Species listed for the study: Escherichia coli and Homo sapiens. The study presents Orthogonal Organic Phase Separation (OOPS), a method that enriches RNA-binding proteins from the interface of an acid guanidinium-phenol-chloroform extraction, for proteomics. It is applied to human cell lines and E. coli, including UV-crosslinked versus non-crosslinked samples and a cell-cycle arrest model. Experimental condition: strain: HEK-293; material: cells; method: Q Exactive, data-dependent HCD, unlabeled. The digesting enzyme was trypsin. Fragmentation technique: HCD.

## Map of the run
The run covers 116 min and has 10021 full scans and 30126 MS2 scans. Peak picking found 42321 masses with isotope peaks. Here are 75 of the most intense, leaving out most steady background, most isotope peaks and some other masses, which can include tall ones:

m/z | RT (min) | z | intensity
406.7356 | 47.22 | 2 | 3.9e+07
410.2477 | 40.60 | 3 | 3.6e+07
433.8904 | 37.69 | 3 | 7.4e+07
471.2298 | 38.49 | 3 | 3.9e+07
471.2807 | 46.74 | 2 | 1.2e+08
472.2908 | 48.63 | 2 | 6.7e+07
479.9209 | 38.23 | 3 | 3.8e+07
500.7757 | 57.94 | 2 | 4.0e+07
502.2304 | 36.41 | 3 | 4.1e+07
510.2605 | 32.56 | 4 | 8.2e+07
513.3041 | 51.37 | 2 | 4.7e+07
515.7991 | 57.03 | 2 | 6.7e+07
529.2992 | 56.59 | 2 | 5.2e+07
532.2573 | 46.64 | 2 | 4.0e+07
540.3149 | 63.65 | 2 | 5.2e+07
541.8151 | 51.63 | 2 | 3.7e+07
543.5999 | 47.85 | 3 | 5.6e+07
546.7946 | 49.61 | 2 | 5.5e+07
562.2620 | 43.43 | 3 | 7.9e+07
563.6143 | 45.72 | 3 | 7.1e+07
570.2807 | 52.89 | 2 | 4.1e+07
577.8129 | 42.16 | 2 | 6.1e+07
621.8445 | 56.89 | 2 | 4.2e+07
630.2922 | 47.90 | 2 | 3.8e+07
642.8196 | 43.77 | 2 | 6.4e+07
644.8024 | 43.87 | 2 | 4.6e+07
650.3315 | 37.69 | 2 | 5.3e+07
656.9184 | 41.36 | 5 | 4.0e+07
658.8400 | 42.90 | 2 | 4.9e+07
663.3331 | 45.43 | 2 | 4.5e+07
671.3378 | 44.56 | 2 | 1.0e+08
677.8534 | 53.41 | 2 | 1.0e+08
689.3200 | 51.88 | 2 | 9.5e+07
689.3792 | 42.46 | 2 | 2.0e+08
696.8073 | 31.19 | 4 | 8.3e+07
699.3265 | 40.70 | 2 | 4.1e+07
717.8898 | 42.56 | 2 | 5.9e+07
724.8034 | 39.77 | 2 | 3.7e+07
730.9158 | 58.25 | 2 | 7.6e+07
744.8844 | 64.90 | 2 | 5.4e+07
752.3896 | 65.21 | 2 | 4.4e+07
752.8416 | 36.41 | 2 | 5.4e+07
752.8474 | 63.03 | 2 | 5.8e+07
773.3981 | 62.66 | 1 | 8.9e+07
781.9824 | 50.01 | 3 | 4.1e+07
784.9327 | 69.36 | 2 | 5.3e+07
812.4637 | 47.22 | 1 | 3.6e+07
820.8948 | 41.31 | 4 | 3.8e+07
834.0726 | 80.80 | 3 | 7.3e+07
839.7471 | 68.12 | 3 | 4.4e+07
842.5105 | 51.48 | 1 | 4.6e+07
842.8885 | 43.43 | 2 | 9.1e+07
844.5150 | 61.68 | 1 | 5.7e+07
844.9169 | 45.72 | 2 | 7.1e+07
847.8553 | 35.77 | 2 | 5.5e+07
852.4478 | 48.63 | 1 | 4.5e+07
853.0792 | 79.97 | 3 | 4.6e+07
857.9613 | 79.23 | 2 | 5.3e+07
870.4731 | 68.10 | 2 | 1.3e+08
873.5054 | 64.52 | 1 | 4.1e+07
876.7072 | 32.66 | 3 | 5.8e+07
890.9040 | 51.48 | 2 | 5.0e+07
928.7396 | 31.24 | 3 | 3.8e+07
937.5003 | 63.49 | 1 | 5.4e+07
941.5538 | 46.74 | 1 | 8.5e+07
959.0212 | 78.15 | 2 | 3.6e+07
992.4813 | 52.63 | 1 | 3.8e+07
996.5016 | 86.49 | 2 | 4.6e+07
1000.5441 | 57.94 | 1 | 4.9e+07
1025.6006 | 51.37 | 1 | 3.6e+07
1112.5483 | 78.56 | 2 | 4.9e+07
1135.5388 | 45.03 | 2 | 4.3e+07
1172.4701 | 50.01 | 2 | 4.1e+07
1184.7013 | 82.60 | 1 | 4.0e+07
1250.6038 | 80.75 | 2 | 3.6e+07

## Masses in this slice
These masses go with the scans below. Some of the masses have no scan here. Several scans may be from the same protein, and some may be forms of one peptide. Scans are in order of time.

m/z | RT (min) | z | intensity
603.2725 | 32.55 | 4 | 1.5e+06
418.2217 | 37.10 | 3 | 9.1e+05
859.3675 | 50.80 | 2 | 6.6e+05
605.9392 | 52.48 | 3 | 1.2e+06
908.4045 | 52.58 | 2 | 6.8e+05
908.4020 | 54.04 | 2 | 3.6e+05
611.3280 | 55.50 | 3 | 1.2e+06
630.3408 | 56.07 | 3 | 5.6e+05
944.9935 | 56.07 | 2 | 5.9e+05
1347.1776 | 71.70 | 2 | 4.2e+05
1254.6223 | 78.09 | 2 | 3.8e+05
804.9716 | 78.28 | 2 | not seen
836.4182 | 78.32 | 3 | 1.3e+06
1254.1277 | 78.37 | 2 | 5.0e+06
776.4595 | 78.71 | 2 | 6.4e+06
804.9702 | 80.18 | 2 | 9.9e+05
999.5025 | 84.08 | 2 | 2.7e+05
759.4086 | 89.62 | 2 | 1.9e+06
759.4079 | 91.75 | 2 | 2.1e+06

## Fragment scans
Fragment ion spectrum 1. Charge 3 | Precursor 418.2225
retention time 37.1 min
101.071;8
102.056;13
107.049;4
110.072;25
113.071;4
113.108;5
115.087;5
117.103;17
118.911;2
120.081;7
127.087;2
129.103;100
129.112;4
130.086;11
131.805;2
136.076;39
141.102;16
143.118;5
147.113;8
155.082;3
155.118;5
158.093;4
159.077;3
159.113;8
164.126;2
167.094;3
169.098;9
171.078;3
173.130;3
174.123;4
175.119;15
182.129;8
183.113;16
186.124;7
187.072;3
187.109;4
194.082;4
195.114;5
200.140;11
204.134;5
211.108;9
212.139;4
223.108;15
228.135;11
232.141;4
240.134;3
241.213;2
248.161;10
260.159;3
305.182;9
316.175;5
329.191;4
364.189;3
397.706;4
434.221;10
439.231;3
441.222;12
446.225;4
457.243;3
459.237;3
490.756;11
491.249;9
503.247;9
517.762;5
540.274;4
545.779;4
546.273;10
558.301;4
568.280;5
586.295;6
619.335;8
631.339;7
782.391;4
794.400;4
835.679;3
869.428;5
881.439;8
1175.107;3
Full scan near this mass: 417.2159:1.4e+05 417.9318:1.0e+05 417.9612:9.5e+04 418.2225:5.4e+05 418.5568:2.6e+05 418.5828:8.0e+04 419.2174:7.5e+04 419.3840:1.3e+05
Likeliest peptide: none found

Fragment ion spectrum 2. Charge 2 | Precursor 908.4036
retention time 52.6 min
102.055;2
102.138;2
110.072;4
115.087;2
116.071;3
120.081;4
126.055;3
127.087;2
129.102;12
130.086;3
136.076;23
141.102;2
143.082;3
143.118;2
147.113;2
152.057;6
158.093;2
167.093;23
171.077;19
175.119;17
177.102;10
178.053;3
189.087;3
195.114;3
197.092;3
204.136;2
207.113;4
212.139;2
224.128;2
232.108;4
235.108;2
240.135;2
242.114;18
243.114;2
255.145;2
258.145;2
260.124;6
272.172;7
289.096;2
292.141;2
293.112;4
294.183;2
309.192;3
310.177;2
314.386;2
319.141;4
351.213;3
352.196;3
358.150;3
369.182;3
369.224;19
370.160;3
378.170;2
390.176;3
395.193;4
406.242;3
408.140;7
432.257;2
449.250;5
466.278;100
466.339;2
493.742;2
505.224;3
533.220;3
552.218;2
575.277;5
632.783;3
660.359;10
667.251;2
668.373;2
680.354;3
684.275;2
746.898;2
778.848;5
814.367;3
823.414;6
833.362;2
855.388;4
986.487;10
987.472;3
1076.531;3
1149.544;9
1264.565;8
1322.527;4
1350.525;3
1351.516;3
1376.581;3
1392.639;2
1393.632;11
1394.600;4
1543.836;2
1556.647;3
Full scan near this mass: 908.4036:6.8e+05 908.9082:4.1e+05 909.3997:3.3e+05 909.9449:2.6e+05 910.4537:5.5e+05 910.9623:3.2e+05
Likeliest peptide: STAYEDYYYH[+57.0215]PPPR
Reliability: highly likely
Identified fragments:
y4: 466.278
imm. Y: 136.076
b2-H2O: 171.077
y3: 369.224
b3-H2O: 242.114
y1: 175.119
y10: 1393.632
y5: 660.359
y7: 986.487
y8: 1149.544
y9: 1264.565
int(YED): 408.140
y2: 272.172
y6: 823.414
b3: 260.124
y8++: 575.277
y4-NH3: 449.250
y11++: 778.848
int(YE): 293.112
imm. H: 110.072
a10: 1322.527
int(AY-CO): 207.113
int(YH[+57.0215]): 358.150
y3-NH3: 352.196
b2: 189.087
y3-H2O: 351.213
int(PP): 195.114
y10-NH3: 1376.581
b10: 1350.525
y12++: 814.367
y9++: 632.783
y7++: 493.742
y1-NH3: 158.093
b6: 667.251
int(H[+57.0215]P): 292.141
int(YYYH[+57.0215]): 684.275
imm. E: 102.055
int(AY): 235.108
y2-NH3: 255.145

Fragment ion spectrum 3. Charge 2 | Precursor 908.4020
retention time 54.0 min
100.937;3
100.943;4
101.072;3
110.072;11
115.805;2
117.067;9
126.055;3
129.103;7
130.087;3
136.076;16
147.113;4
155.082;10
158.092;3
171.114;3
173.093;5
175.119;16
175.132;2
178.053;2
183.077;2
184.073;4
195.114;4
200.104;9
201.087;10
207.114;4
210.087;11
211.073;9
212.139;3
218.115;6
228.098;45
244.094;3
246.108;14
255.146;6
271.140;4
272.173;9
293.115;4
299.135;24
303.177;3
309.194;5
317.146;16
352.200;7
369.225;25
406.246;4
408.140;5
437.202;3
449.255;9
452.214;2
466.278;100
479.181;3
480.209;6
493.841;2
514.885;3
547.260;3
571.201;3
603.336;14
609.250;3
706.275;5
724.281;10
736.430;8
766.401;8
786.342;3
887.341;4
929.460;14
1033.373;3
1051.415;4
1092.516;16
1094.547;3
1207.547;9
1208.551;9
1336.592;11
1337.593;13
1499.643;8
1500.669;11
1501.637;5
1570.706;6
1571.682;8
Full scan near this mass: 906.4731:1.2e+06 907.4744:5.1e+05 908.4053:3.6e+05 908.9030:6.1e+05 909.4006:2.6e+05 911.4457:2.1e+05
Same precursor as scan 2. A modification may sit on another residue here, which would move the fragments between the two sites. Recurring here: scan 2's y1, y2, y3 and y4.
Likeliest peptide: [+57.0215]-STAYEDYYYHPPPR
Reliability: more likely than not
Identified fragments:
y4: 466.278
b2-H2O: 228.098
y3: 369.225
b3-H2O: 299.135
imm. Y: 136.076
b3: 317.146
y1: 175.119
y8: 1092.516
b2: 246.108
y5: 603.336
y7: 929.460
y10 isotope: 1337.593
y10: 1336.592
imm. H: 110.072
int(TA-H2O): 155.082
b6: 724.281
y2: 272.173
y9 isotope: 1208.551
a1: 117.067
y9: 1207.547
y4-NH3: 449.255
y6: 766.401
y11: 1499.643
y3-NH3: 352.200
y12: 1570.706
b4: 480.209
a2: 218.115
y2-NH3: 255.146
int(TA): 173.093
b6-H2O: 706.275
int(YED): 408.140
b7: 887.341
int(YE): 293.115
int(PP): 195.114
int(YEDY): 571.201
b5: 609.250
y1-NH3: 158.092
a4: 452.214

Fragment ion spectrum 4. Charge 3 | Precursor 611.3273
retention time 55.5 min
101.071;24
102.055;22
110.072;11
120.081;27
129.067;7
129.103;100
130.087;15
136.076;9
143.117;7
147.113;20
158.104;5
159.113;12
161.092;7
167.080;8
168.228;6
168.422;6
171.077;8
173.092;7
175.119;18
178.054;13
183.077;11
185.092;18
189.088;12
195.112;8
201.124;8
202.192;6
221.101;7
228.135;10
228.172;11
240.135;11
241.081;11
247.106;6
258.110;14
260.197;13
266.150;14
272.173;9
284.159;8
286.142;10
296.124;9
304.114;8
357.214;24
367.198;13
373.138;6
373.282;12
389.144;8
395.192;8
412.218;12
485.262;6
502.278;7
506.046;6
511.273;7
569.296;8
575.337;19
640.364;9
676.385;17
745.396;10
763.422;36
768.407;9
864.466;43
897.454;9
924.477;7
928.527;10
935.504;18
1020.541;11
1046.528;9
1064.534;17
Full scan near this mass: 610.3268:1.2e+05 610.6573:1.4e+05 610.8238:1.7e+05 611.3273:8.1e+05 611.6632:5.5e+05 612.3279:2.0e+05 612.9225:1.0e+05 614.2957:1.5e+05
Likeliest peptide: VKEPSVQEATSTSDILK
Reliability: almost certain
Identified fragments:
y1-H2O: 129.103
y8: 864.466
y7: 763.422
imm. Q: 101.071
b3: 357.214
imm. E: 102.055
y1: 147.113
y5: 575.337
y9: 935.504
y6: 676.385
y10: 1064.534
y1-NH3: 130.087
int(PSV-H2O): 266.150
y2: 260.197
int(PSVQ): 412.218
y3: 373.282
b2: 228.172
y7-H2O: 745.396
b6: 640.364
y10-H2O: 1046.528
b8: 897.454
int(PSV): 284.159
int(TSD): 304.114

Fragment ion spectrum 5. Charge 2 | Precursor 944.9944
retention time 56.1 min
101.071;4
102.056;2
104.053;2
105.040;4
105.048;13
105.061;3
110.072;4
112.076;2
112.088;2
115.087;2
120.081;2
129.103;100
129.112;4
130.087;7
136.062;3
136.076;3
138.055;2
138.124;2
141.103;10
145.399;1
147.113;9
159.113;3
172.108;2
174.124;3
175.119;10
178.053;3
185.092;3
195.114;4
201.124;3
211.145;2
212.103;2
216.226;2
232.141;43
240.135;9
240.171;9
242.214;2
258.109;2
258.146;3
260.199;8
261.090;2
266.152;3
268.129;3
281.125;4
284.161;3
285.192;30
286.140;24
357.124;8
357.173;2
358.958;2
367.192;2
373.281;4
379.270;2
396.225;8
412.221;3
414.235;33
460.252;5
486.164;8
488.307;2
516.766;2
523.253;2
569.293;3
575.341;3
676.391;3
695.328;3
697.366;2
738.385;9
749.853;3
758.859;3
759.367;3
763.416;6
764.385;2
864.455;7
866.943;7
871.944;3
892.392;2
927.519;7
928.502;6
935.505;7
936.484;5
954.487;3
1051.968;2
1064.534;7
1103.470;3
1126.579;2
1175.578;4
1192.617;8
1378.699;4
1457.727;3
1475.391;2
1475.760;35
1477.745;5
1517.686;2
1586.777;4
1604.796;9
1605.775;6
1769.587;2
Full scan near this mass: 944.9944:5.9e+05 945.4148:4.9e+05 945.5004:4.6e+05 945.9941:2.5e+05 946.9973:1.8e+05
Compared with scan 4, the neutral mass is about 57.01 Da heavier. Recurring here: scan 4's y2, y3, y5, y6, y7, y8, y9 and y10. Shifted by that mass: that scan's b2 to 285.192, b3 to 414.235, b8 to 954.487.
Likeliest peptide: [+57.0215]-VKEPSVQEATSTSDILK
Reliability: more likely than not
Other possibilities: VK[+57.0215]EPSVQEATSTSDILK (less likely)
Identified fragments under the best match:
a1: 129.103
y14: 1475.760
b3: 414.235
b2: 285.192
y15: 1604.796
y14++: 738.385
y1: 147.113
int(KE-H2O): 240.135
y2: 260.199
y11: 1192.617
b3-H2O: 396.225
y9: 935.505
y16++: 866.943
y1-NH3: 130.087
y8: 864.455
y10: 1064.534
y7: 763.416
prec-NH3++: 936.484
y15-H2O: 1586.777
y13: 1378.699
imm. Q: 101.071
y3: 373.281
y11-NH3: 1175.578
y14-H2O: 1457.727
y6: 676.391
y5: 575.341
int(PSVQ): 412.221
int(KE): 258.146
int(PSV): 284.161
b8: 954.487
b16++: 871.944
int(PS): 185.092
b14++: 758.859
int(PSV-H2O): 266.152
b14-H2O++: 749.853
b10: 1126.579
int(QE): 258.109
imm. E: 102.056
y4: 488.307

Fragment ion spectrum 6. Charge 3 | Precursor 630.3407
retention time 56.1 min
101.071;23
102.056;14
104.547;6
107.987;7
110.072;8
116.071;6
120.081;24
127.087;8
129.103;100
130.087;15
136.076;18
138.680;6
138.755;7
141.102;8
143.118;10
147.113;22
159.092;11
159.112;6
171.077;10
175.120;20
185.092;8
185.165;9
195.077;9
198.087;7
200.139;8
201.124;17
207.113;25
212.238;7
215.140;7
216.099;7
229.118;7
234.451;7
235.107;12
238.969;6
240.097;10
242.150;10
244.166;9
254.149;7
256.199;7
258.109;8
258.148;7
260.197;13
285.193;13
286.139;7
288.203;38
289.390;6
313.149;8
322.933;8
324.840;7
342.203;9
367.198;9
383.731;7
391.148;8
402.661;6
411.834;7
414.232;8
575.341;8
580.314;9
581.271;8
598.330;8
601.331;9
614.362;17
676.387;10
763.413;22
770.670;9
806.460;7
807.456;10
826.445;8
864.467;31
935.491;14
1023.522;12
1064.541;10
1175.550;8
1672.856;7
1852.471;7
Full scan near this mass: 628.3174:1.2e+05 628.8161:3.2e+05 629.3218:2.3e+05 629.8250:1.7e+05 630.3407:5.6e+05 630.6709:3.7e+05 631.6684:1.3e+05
Relative to scan 4, this peptide measures about 57.04 Da heavier. Recurring here: that scan's y1, y2, y5, y6, y7, y8, y9 and y10.
Likeliest peptide: [+57.0215]-VKEPSVQEATSTSDILK
Reliability: more likely than not
Other possibilities: VK[+57.0215]EPSVQEATSTSDILK (less likely)
Identified fragments under the best match:
a1: 129.103
y8: 864.467
imm. Q: 101.071
y7: 763.413
y1: 147.113
y1-NH3: 130.087
imm. E: 102.056
y9: 935.491
b2: 285.193
y2: 260.197
y6: 676.387
y10: 1064.541
b5-H2O: 580.314
int(DIL): 342.203
y5: 575.341
b3: 414.232
int(STSD): 391.148
b5: 598.330

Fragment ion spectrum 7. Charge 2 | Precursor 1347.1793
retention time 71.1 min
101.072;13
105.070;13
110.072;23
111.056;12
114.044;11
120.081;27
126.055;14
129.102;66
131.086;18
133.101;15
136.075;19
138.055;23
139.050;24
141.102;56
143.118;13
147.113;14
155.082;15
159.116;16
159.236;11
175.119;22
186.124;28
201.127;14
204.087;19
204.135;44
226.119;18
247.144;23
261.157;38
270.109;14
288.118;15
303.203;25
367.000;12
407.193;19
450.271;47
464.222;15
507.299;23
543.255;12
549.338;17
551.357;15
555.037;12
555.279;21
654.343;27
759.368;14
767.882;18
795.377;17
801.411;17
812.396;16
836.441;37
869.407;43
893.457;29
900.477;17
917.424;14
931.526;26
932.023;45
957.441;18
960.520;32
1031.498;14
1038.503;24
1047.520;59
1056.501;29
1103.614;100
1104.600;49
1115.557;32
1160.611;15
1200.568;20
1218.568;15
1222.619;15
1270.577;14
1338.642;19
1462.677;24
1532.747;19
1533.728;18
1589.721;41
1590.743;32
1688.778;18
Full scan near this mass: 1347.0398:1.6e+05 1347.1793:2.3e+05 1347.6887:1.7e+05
Likeliest peptide: none found

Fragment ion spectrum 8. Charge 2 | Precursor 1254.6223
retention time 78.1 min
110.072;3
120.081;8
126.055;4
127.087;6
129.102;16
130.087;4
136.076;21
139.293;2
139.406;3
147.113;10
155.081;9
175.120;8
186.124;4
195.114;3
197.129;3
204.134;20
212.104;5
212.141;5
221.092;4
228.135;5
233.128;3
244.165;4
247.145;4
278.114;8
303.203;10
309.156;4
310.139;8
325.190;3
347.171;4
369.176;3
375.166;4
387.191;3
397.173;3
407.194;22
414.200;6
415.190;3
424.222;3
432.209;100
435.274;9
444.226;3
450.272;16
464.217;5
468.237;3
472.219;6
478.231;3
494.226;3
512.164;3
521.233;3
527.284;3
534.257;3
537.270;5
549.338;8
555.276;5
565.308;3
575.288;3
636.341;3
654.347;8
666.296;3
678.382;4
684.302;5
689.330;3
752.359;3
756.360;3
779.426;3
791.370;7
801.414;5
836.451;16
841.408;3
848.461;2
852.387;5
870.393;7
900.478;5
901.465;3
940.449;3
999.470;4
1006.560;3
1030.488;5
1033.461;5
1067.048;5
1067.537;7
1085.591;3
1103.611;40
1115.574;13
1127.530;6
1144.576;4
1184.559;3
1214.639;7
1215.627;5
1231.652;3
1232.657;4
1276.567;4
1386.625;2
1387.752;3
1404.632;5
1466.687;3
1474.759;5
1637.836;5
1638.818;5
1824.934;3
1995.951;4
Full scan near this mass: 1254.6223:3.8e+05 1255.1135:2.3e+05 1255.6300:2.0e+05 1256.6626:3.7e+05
Likeliest peptide: YGGPPPDSVYSGVQPGIGTEVFVGK picked at isotope +1
Reliability: highly likely
Identified fragments:
y11: 1103.611
int(PPPD): 407.194
imm. Y: 136.076
y2: 204.134
y4: 450.272
y1-H2O: 129.102
y8: 836.451
y22++: 1115.574
y1: 147.113
y3: 303.203
imm. F: 120.081
y5: 549.338
int(PPD): 310.139
b3: 278.114
y12-NH3: 1214.639
b9: 870.393
b5: 472.219
y16: 1637.836
b14: 1404.632
int(GGP): 212.104
int(PGIGTE): 555.276
b7: 684.302
b9-H2O: 852.387
y21++: 1067.048
b10: 1033.461
int(GIG): 228.135
y2-H2O: 186.124
a4: 347.171
int(GGPP): 309.156
y1-NH3: 130.087
b4: 375.166
y6: 678.382
b2: 221.092
int(PPDS): 397.173
y10: 1006.560
int(PPPDS): 494.226
b7-H2O: 666.296
y14: 1387.752
y7: 779.426
y11-H2O: 1085.591
a5: 444.226
b14-H2O: 1386.625

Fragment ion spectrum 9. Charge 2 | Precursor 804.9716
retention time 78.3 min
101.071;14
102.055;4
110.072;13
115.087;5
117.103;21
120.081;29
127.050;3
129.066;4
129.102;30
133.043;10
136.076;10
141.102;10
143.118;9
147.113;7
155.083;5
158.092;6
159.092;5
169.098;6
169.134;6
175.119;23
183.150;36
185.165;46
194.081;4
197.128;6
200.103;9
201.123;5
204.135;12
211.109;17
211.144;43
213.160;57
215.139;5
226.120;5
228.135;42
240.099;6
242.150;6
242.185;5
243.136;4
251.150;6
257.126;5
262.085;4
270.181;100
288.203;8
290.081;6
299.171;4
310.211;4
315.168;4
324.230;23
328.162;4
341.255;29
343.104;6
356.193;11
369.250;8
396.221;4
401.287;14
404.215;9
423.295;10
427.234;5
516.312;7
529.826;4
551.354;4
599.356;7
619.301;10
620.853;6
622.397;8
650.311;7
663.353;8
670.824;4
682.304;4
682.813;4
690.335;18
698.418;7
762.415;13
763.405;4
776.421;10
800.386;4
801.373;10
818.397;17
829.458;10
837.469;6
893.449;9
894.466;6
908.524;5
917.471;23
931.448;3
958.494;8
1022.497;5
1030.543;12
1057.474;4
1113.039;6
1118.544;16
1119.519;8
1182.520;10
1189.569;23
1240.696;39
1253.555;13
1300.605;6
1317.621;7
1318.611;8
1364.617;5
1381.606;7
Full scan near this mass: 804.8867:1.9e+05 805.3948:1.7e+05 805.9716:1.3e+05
Likeliest peptide: VLGVPIIVQASQAE[+57.0215]K
Reliability: more likely than not
Identified fragments:
b3: 270.181
b2: 213.160
a2: 185.165
y11: 1240.696
y1-H2O: 129.102
a4: 341.255
int(PII): 324.230
y8: 917.471
y6: 690.335
y7: 818.397
imm. Q: 101.071
y9: 1030.543
y5: 619.301
int(VPII): 423.295
y7-NH3: 801.373
y3: 404.215
int(PIIVQA): 622.397
b4: 369.250
y1: 147.113
y11++: 620.853
a3: 242.185
y7-H2O: 800.386
int(VQA): 299.171
y2-H2O: 315.168
int(PIIVQ): 551.354
int(VPI): 310.211

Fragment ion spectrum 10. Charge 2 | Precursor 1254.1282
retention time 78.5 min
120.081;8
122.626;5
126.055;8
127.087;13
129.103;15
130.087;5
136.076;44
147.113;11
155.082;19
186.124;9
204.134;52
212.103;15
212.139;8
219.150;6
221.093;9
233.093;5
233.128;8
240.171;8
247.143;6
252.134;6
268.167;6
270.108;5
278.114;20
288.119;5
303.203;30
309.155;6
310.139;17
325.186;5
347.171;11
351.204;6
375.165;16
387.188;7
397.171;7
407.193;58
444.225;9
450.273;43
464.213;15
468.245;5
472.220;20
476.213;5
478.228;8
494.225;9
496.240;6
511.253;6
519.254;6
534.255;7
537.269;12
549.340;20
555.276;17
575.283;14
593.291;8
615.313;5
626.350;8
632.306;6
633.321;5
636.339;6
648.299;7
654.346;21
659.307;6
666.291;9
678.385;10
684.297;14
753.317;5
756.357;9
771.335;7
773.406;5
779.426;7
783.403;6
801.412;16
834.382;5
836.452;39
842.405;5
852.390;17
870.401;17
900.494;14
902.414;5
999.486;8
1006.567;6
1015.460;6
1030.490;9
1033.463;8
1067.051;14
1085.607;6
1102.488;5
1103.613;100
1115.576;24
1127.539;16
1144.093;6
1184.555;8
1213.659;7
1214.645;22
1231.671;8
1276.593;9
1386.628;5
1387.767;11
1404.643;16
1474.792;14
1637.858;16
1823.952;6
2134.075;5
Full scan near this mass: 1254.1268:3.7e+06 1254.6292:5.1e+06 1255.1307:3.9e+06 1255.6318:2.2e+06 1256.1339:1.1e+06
Likeliest peptide: YGGPPPDSVYSGVQPGIGTEVFVGK
Reliability: almost certain
Identified fragments:
y11: 1103.613
int(PPPD): 407.193
y2: 204.134
imm. Y: 136.076
y4: 450.273
y8: 836.452
y3: 303.203
y22++: 1115.576
y12-NH3: 1214.645
b3: 278.114
y5: 549.340
b5: 472.220
int(GP): 155.082
b9-H2O: 852.390
b9: 870.401
int(PPD): 310.139
int(PGIGTE): 555.276
b4: 375.165
b14: 1404.643
y16: 1637.858
y1-H2O: 129.103
int(GGP): 212.103
y15: 1474.792
b7: 684.297
y21++: 1067.051
int(GP-CO): 127.087
y14: 1387.767
a4: 347.171
y1: 147.113
y6: 678.385
b13: 1276.593
y2-H2O: 186.124
a5: 444.225
b7-H2O: 666.291
int(PPPDS): 494.225
b2: 221.093
b10: 1033.463
int(PPPDSV): 593.291
imm. F: 120.081
y12: 1231.671
y12-H2O: 1213.659
y7: 779.426
b8: 771.335
int(PPDS): 397.171
int(GTEV): 387.188
y10: 1006.567
b10-H2O: 1015.460
int(PGI): 268.167
y11-H2O: 1085.607
int(GGPP): 309.155
int(VF-CO): 219.150
y23++: 1144.093
int(PPDSVY): 659.307
y18: 1823.952
int(VF): 247.143
int(PPDSV): 496.240
int(GPP): 252.134
a9: 842.405
b8-H2O: 753.317
y1-NH3: 130.087
b14-H2O: 1386.628
int(GTE-H2O): 270.108
int(GTE): 288.119
b11-H2O: 1102.488
int(VQP): 325.186

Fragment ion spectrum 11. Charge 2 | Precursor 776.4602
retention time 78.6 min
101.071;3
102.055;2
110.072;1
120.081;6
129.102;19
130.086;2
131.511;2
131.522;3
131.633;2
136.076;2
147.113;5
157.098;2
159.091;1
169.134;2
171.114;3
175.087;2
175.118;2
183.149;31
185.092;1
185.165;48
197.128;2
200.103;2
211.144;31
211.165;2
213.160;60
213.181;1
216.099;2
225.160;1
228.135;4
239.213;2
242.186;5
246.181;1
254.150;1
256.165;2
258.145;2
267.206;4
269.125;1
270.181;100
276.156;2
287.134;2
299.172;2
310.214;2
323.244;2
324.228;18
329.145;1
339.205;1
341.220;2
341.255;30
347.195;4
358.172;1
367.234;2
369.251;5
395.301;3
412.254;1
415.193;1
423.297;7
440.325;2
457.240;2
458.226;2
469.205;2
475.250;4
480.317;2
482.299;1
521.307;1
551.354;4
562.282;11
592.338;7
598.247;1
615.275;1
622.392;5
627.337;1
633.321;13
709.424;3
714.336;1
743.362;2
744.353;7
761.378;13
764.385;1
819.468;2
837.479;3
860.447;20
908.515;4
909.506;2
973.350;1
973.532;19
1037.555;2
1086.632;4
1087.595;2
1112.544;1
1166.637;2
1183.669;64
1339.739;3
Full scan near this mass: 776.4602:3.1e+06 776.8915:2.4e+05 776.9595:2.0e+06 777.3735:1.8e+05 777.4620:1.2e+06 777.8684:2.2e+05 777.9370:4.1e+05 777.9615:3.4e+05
Likeliest peptide: VLGVPIIVQASQAEK
Reliability: almost certain
Identified fragments:
b3: 270.181
y11: 1183.669
b2: 213.160
a2: 185.165
int(PI-CO): 183.149
int(PI): 211.144
a4: 341.255
y8: 860.447
y9: 973.532
y1-H2O: 129.102
int(PII): 324.228
y6: 633.321
y7: 761.378
y5: 562.282
int(VPII): 423.297
y11++: 592.338
y7-NH3: 744.353
b4: 369.251
int(PIIVQA): 622.392
y1: 147.113
a3: 242.186
int(PIIVQ): 551.354
int(VQ): 228.135
y3: 347.195
y4: 475.250
imm. Q: 101.071
int(LG): 171.114
y2: 276.156
y1-NH3: 130.086
y11-NH3: 1166.637
int(VP-CO): 169.134
y2-H2O: 258.145
y7-H2O: 743.362
int(LGVP): 367.234
int(QA): 200.103
int(VP): 197.128
int(IVQ): 341.220
int(VQA): 299.172
y4-NH3: 458.226
int(SQ): 216.099
y4-H2O: 457.240
int(QAS): 287.134
int(GV): 157.098
imm. E: 102.055
int(VPI): 310.214
int(GVP): 254.150
int(IVQA): 412.254
int(QAS-H2O): 269.125
int(ASQA): 358.172
int(QAE): 329.145
int(QASQ): 415.193

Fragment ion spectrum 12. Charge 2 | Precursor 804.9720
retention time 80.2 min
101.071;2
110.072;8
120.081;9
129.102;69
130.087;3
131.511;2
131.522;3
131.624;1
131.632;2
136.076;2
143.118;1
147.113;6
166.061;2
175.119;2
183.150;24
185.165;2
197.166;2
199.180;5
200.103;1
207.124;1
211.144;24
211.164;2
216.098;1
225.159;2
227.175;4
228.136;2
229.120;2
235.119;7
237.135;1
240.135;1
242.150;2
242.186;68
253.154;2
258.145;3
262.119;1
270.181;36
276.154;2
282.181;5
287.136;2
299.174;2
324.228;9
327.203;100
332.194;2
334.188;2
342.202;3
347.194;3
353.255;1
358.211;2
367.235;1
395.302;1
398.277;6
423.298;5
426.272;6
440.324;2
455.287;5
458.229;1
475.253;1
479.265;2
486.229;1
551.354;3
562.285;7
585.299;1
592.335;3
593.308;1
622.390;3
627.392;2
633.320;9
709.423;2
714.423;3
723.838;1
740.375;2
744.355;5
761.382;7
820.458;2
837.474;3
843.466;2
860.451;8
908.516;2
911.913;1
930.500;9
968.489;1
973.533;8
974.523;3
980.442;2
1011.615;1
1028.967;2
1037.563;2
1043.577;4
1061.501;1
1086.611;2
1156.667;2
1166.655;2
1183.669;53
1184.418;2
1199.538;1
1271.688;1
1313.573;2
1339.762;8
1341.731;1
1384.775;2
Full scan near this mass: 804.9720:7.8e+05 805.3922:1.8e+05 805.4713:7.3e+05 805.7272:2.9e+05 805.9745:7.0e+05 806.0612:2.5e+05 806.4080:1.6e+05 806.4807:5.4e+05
Compared with scan 11, the neutral mass is about 57.02 Da heavier. The peaks in common include scan 11's y4, y5, y6, y7, y8, y9, y11 and y11++. Moved by the same mass: scan 11's b2 to 270.181, b3 to 327.203, b4 to 426.272.
Likeliest peptide: [+57.0215]-VLGVPIIVQASQAEK
Reliability: more likely than not
Identified fragments:
b3: 327.203
a1: 129.102
a2: 242.186
y11: 1183.669
b2: 270.181
int(PI-CO): 183.150
int(PI): 211.144
int(PII): 324.228
y6: 633.320
y9: 973.533
y13: 1339.762
y8: 860.451
y5: 562.285
y7: 761.382
a4: 398.277
b4: 426.272
y1: 147.113
int(II-CO): 199.180
y7-NH3: 744.355
int(VPII): 423.298
int(II): 227.175
y2-H2O: 258.145
int(PIIVQA): 622.390
y1-NH3: 130.087
y11++: 592.335
int(PIIVQ): 551.354
y3: 347.194
y11-NH3: 1166.655
imm. Q: 101.071
int(VQA): 299.174
y10: 1086.611
int(QAS): 287.136
y2: 276.154
int(VQ): 228.136
y4: 475.253
int(SQ): 216.098
y4-NH3: 458.229
int(QA): 200.103
int(LGVP): 367.235

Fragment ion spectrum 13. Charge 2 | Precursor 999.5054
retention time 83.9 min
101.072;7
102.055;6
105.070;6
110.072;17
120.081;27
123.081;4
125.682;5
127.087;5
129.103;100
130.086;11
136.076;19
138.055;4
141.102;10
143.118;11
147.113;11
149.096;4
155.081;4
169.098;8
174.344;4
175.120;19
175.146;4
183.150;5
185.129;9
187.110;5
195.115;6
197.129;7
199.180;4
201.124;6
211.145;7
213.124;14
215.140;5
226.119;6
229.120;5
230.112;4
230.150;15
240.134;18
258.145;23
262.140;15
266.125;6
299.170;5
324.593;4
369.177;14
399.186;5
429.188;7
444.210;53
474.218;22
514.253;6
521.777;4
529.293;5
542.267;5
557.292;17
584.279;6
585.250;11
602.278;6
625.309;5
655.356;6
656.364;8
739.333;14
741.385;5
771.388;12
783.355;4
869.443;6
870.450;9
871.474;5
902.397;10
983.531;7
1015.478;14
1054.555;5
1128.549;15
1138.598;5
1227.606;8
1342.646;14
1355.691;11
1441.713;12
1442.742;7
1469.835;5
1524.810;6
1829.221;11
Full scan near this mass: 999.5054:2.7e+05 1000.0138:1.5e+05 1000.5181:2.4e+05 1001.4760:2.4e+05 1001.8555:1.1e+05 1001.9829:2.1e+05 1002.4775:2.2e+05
Likeliest peptide: [+57.0215]-VTEGLVDVILYHQPDDK
Reliability: more likely than not
Identified fragments:
a1: 129.103
b4: 444.210
b2: 258.145
y4: 474.218
imm. Y: 136.076
b2-H2O: 240.134
imm. H: 110.072
b5: 557.292
y9: 1128.549
a2: 230.150
y2: 262.140
y11: 1342.646
y6: 739.333
b3-H2O: 369.177
y8: 1015.478
y12: 1441.713
b7: 771.388
y1: 147.113
y5-NH3: 585.250
y1-NH3: 130.086
y7: 902.397
b8: 870.450
b6: 656.364
b9: 983.531
imm. Q: 101.072
int(YHQ): 429.188
int(HQ): 266.125
b13: 1524.810
imm. E: 102.055
y5: 602.278
int(QP): 226.119
int(LYHQ): 542.267
a5: 529.293

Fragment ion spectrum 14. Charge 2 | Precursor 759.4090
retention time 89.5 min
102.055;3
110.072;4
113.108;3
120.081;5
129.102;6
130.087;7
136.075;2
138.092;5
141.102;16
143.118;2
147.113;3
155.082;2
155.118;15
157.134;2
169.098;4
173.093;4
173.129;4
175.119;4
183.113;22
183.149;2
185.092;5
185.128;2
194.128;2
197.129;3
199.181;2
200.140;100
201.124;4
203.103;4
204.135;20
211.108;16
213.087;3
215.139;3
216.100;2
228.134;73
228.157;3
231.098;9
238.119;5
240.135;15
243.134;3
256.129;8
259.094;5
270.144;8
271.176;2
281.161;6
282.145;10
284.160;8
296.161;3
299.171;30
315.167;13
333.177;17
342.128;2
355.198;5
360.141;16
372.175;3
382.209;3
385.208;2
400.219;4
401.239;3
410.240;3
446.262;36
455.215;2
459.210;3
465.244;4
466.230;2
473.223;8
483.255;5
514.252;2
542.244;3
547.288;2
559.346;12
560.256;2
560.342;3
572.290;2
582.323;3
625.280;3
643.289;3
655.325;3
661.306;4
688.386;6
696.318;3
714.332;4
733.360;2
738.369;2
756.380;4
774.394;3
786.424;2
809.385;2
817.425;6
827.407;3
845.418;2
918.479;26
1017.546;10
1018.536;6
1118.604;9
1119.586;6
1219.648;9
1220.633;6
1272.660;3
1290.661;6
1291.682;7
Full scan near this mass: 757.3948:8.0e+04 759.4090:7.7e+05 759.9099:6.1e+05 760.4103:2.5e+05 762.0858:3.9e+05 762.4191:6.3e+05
Likeliest peptide: NLATTVTEEILE[+57.0215]K
Reliability: more likely than not
Identified fragments:
a2: 200.140
b2: 228.134
y3: 446.262
b3: 299.171
y7: 918.479
int(TV-H2O): 183.113
y2: 333.177
b2-NH3: 211.108
int(TEE): 360.141
y2-H2O: 315.167
y4: 559.346
y8: 1017.546
b3-NH3: 282.145
int(TE): 231.098
y10: 1219.648
y9: 1118.604
int(TEEI): 473.223
y1-NH3: 130.087
y5: 688.386
y6: 817.425
b3-H2O: 281.161
y1-H2O: 129.102
int(TT-H2O): 185.092
b5-H2O: 483.255
int(EE): 259.094
int(TV): 201.124
int(AT): 173.093
int(TV-CO): 173.129
b4: 400.219
int(TT): 203.103
b4-H2O: 382.209
int(VTEE): 459.210
y11-H2O: 1272.660
int(TE-H2O): 213.087
int(EI): 243.134
int(EI-CO): 215.139
imm. E: 102.055
int(EEI): 372.175
y1: 147.113
b6-H2O: 582.323
int(LA): 185.128
int(AT-H2O): 155.082
a3: 271.176
int(TEE-H2O): 342.128
int(LA-CO): 157.134

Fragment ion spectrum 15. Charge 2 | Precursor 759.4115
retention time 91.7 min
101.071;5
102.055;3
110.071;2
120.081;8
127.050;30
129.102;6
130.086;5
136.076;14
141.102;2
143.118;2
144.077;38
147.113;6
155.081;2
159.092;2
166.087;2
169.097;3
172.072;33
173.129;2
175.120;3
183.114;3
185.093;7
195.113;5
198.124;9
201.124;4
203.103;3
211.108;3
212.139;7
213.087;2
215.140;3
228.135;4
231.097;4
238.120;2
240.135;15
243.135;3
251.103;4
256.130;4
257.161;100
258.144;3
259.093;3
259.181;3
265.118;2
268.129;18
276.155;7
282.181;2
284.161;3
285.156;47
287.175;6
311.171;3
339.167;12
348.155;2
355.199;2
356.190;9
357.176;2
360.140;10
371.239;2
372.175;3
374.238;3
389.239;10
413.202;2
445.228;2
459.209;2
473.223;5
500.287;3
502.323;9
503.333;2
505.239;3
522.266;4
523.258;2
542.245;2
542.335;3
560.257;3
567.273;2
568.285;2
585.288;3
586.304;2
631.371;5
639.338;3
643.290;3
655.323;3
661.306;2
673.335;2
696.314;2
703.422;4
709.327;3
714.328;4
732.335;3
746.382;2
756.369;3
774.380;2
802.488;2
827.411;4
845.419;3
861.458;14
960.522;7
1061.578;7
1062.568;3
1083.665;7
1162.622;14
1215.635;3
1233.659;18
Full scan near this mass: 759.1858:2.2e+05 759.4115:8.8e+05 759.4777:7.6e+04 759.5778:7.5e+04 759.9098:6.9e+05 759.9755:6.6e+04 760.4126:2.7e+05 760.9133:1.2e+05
Likeliest peptide: [+57.0215]-NLATTVTEEILEK
Reliability: more likely than not
Identified fragments:
a2: 257.161
b2: 285.156
a1: 144.077
b1: 172.072
b2-NH3: 268.129
y11: 1233.659
y7: 861.458
y10: 1162.622
b3-NH3: 339.167
y3: 389.239
int(TEE): 360.140
b3: 356.190
y4: 502.323
y8: 960.522
y9: 1061.578
y2: 276.155
int(TT-H2O): 185.093
y1-H2O: 129.102
y1: 147.113
int(TEEI): 473.223
y1-NH3: 130.086
y5: 631.371
int(TE): 231.097
int(TV): 201.124
y2-H2O: 258.144
int(TT): 203.103
int(TV-H2O): 183.114
int(EEI): 372.175
int(EE): 259.093
y11-H2O: 1215.635
int(EI): 243.135
imm. E: 102.055
int(EI-CO): 215.140
int(TV-CO): 173.129
int(TE-H2O): 213.087
int(VTEE): 459.209

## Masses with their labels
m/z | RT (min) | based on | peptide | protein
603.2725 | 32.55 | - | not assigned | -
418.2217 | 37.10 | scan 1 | not assigned | -
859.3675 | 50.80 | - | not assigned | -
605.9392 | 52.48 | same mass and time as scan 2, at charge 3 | STAYEDYYYH[+57.0215]PPPR | HNRNPR
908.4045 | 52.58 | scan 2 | STAYEDYYYH[+57.0215]PPPR | HNRNPR
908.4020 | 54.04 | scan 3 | [+57.0215]-STAYEDYYYHPPPR (uncertain) | HNRNPR, if the peptide is right
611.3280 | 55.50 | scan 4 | VKEPSVQEATSTSDILK | SRRM1
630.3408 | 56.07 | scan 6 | [+57.0215]-VKEPSVQEATSTSDILK (uncertain) | SRRM1, if the peptide is right
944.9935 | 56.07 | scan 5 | [+57.0215]-VKEPSVQEATSTSDILK (site uncertain) | SRRM1
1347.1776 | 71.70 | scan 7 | not assigned | -
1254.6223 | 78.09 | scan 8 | YGGPPPDSVYSGVQPGIGTEVFVGK picked at isotope +1 | HNRNPR
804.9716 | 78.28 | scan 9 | VLGVPIIVQASQAE[+57.0215]K (uncertain) | RBM39, if the peptide is right
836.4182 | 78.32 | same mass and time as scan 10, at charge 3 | YGGPPPDSVYSGVQPGIGTEVFVGK | HNRNPR
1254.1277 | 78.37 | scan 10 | YGGPPPDSVYSGVQPGIGTEVFVGK | HNRNPR
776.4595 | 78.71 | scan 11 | VLGVPIIVQASQAEK | RBM39
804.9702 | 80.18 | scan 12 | [+57.0215]-VLGVPIIVQASQAEK (uncertain) | RBM39, if the peptide is right
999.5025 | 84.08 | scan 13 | [+57.0215]-VTEGLVDVILYHQPDDK (uncertain) | HNRNPR, if the peptide is right
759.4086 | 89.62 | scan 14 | NLATTVTEEILE[+57.0215]K (uncertain) | HNRNPR, if the peptide is right
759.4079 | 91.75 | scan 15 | [+57.0215]-NLATTVTEEILEK (uncertain) | HNRNPR, if the peptide is right

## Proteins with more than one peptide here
- Scans 2, 8 and 10: 2 peptides of Heterogeneous nuclear ribonucleoprotein R (HNRNPR, O43390, Homo sapiens). These scans cover residues 147-171 and 428-441 of its 633 residues. Scans 3, 13, 14 and 15 may belong here too.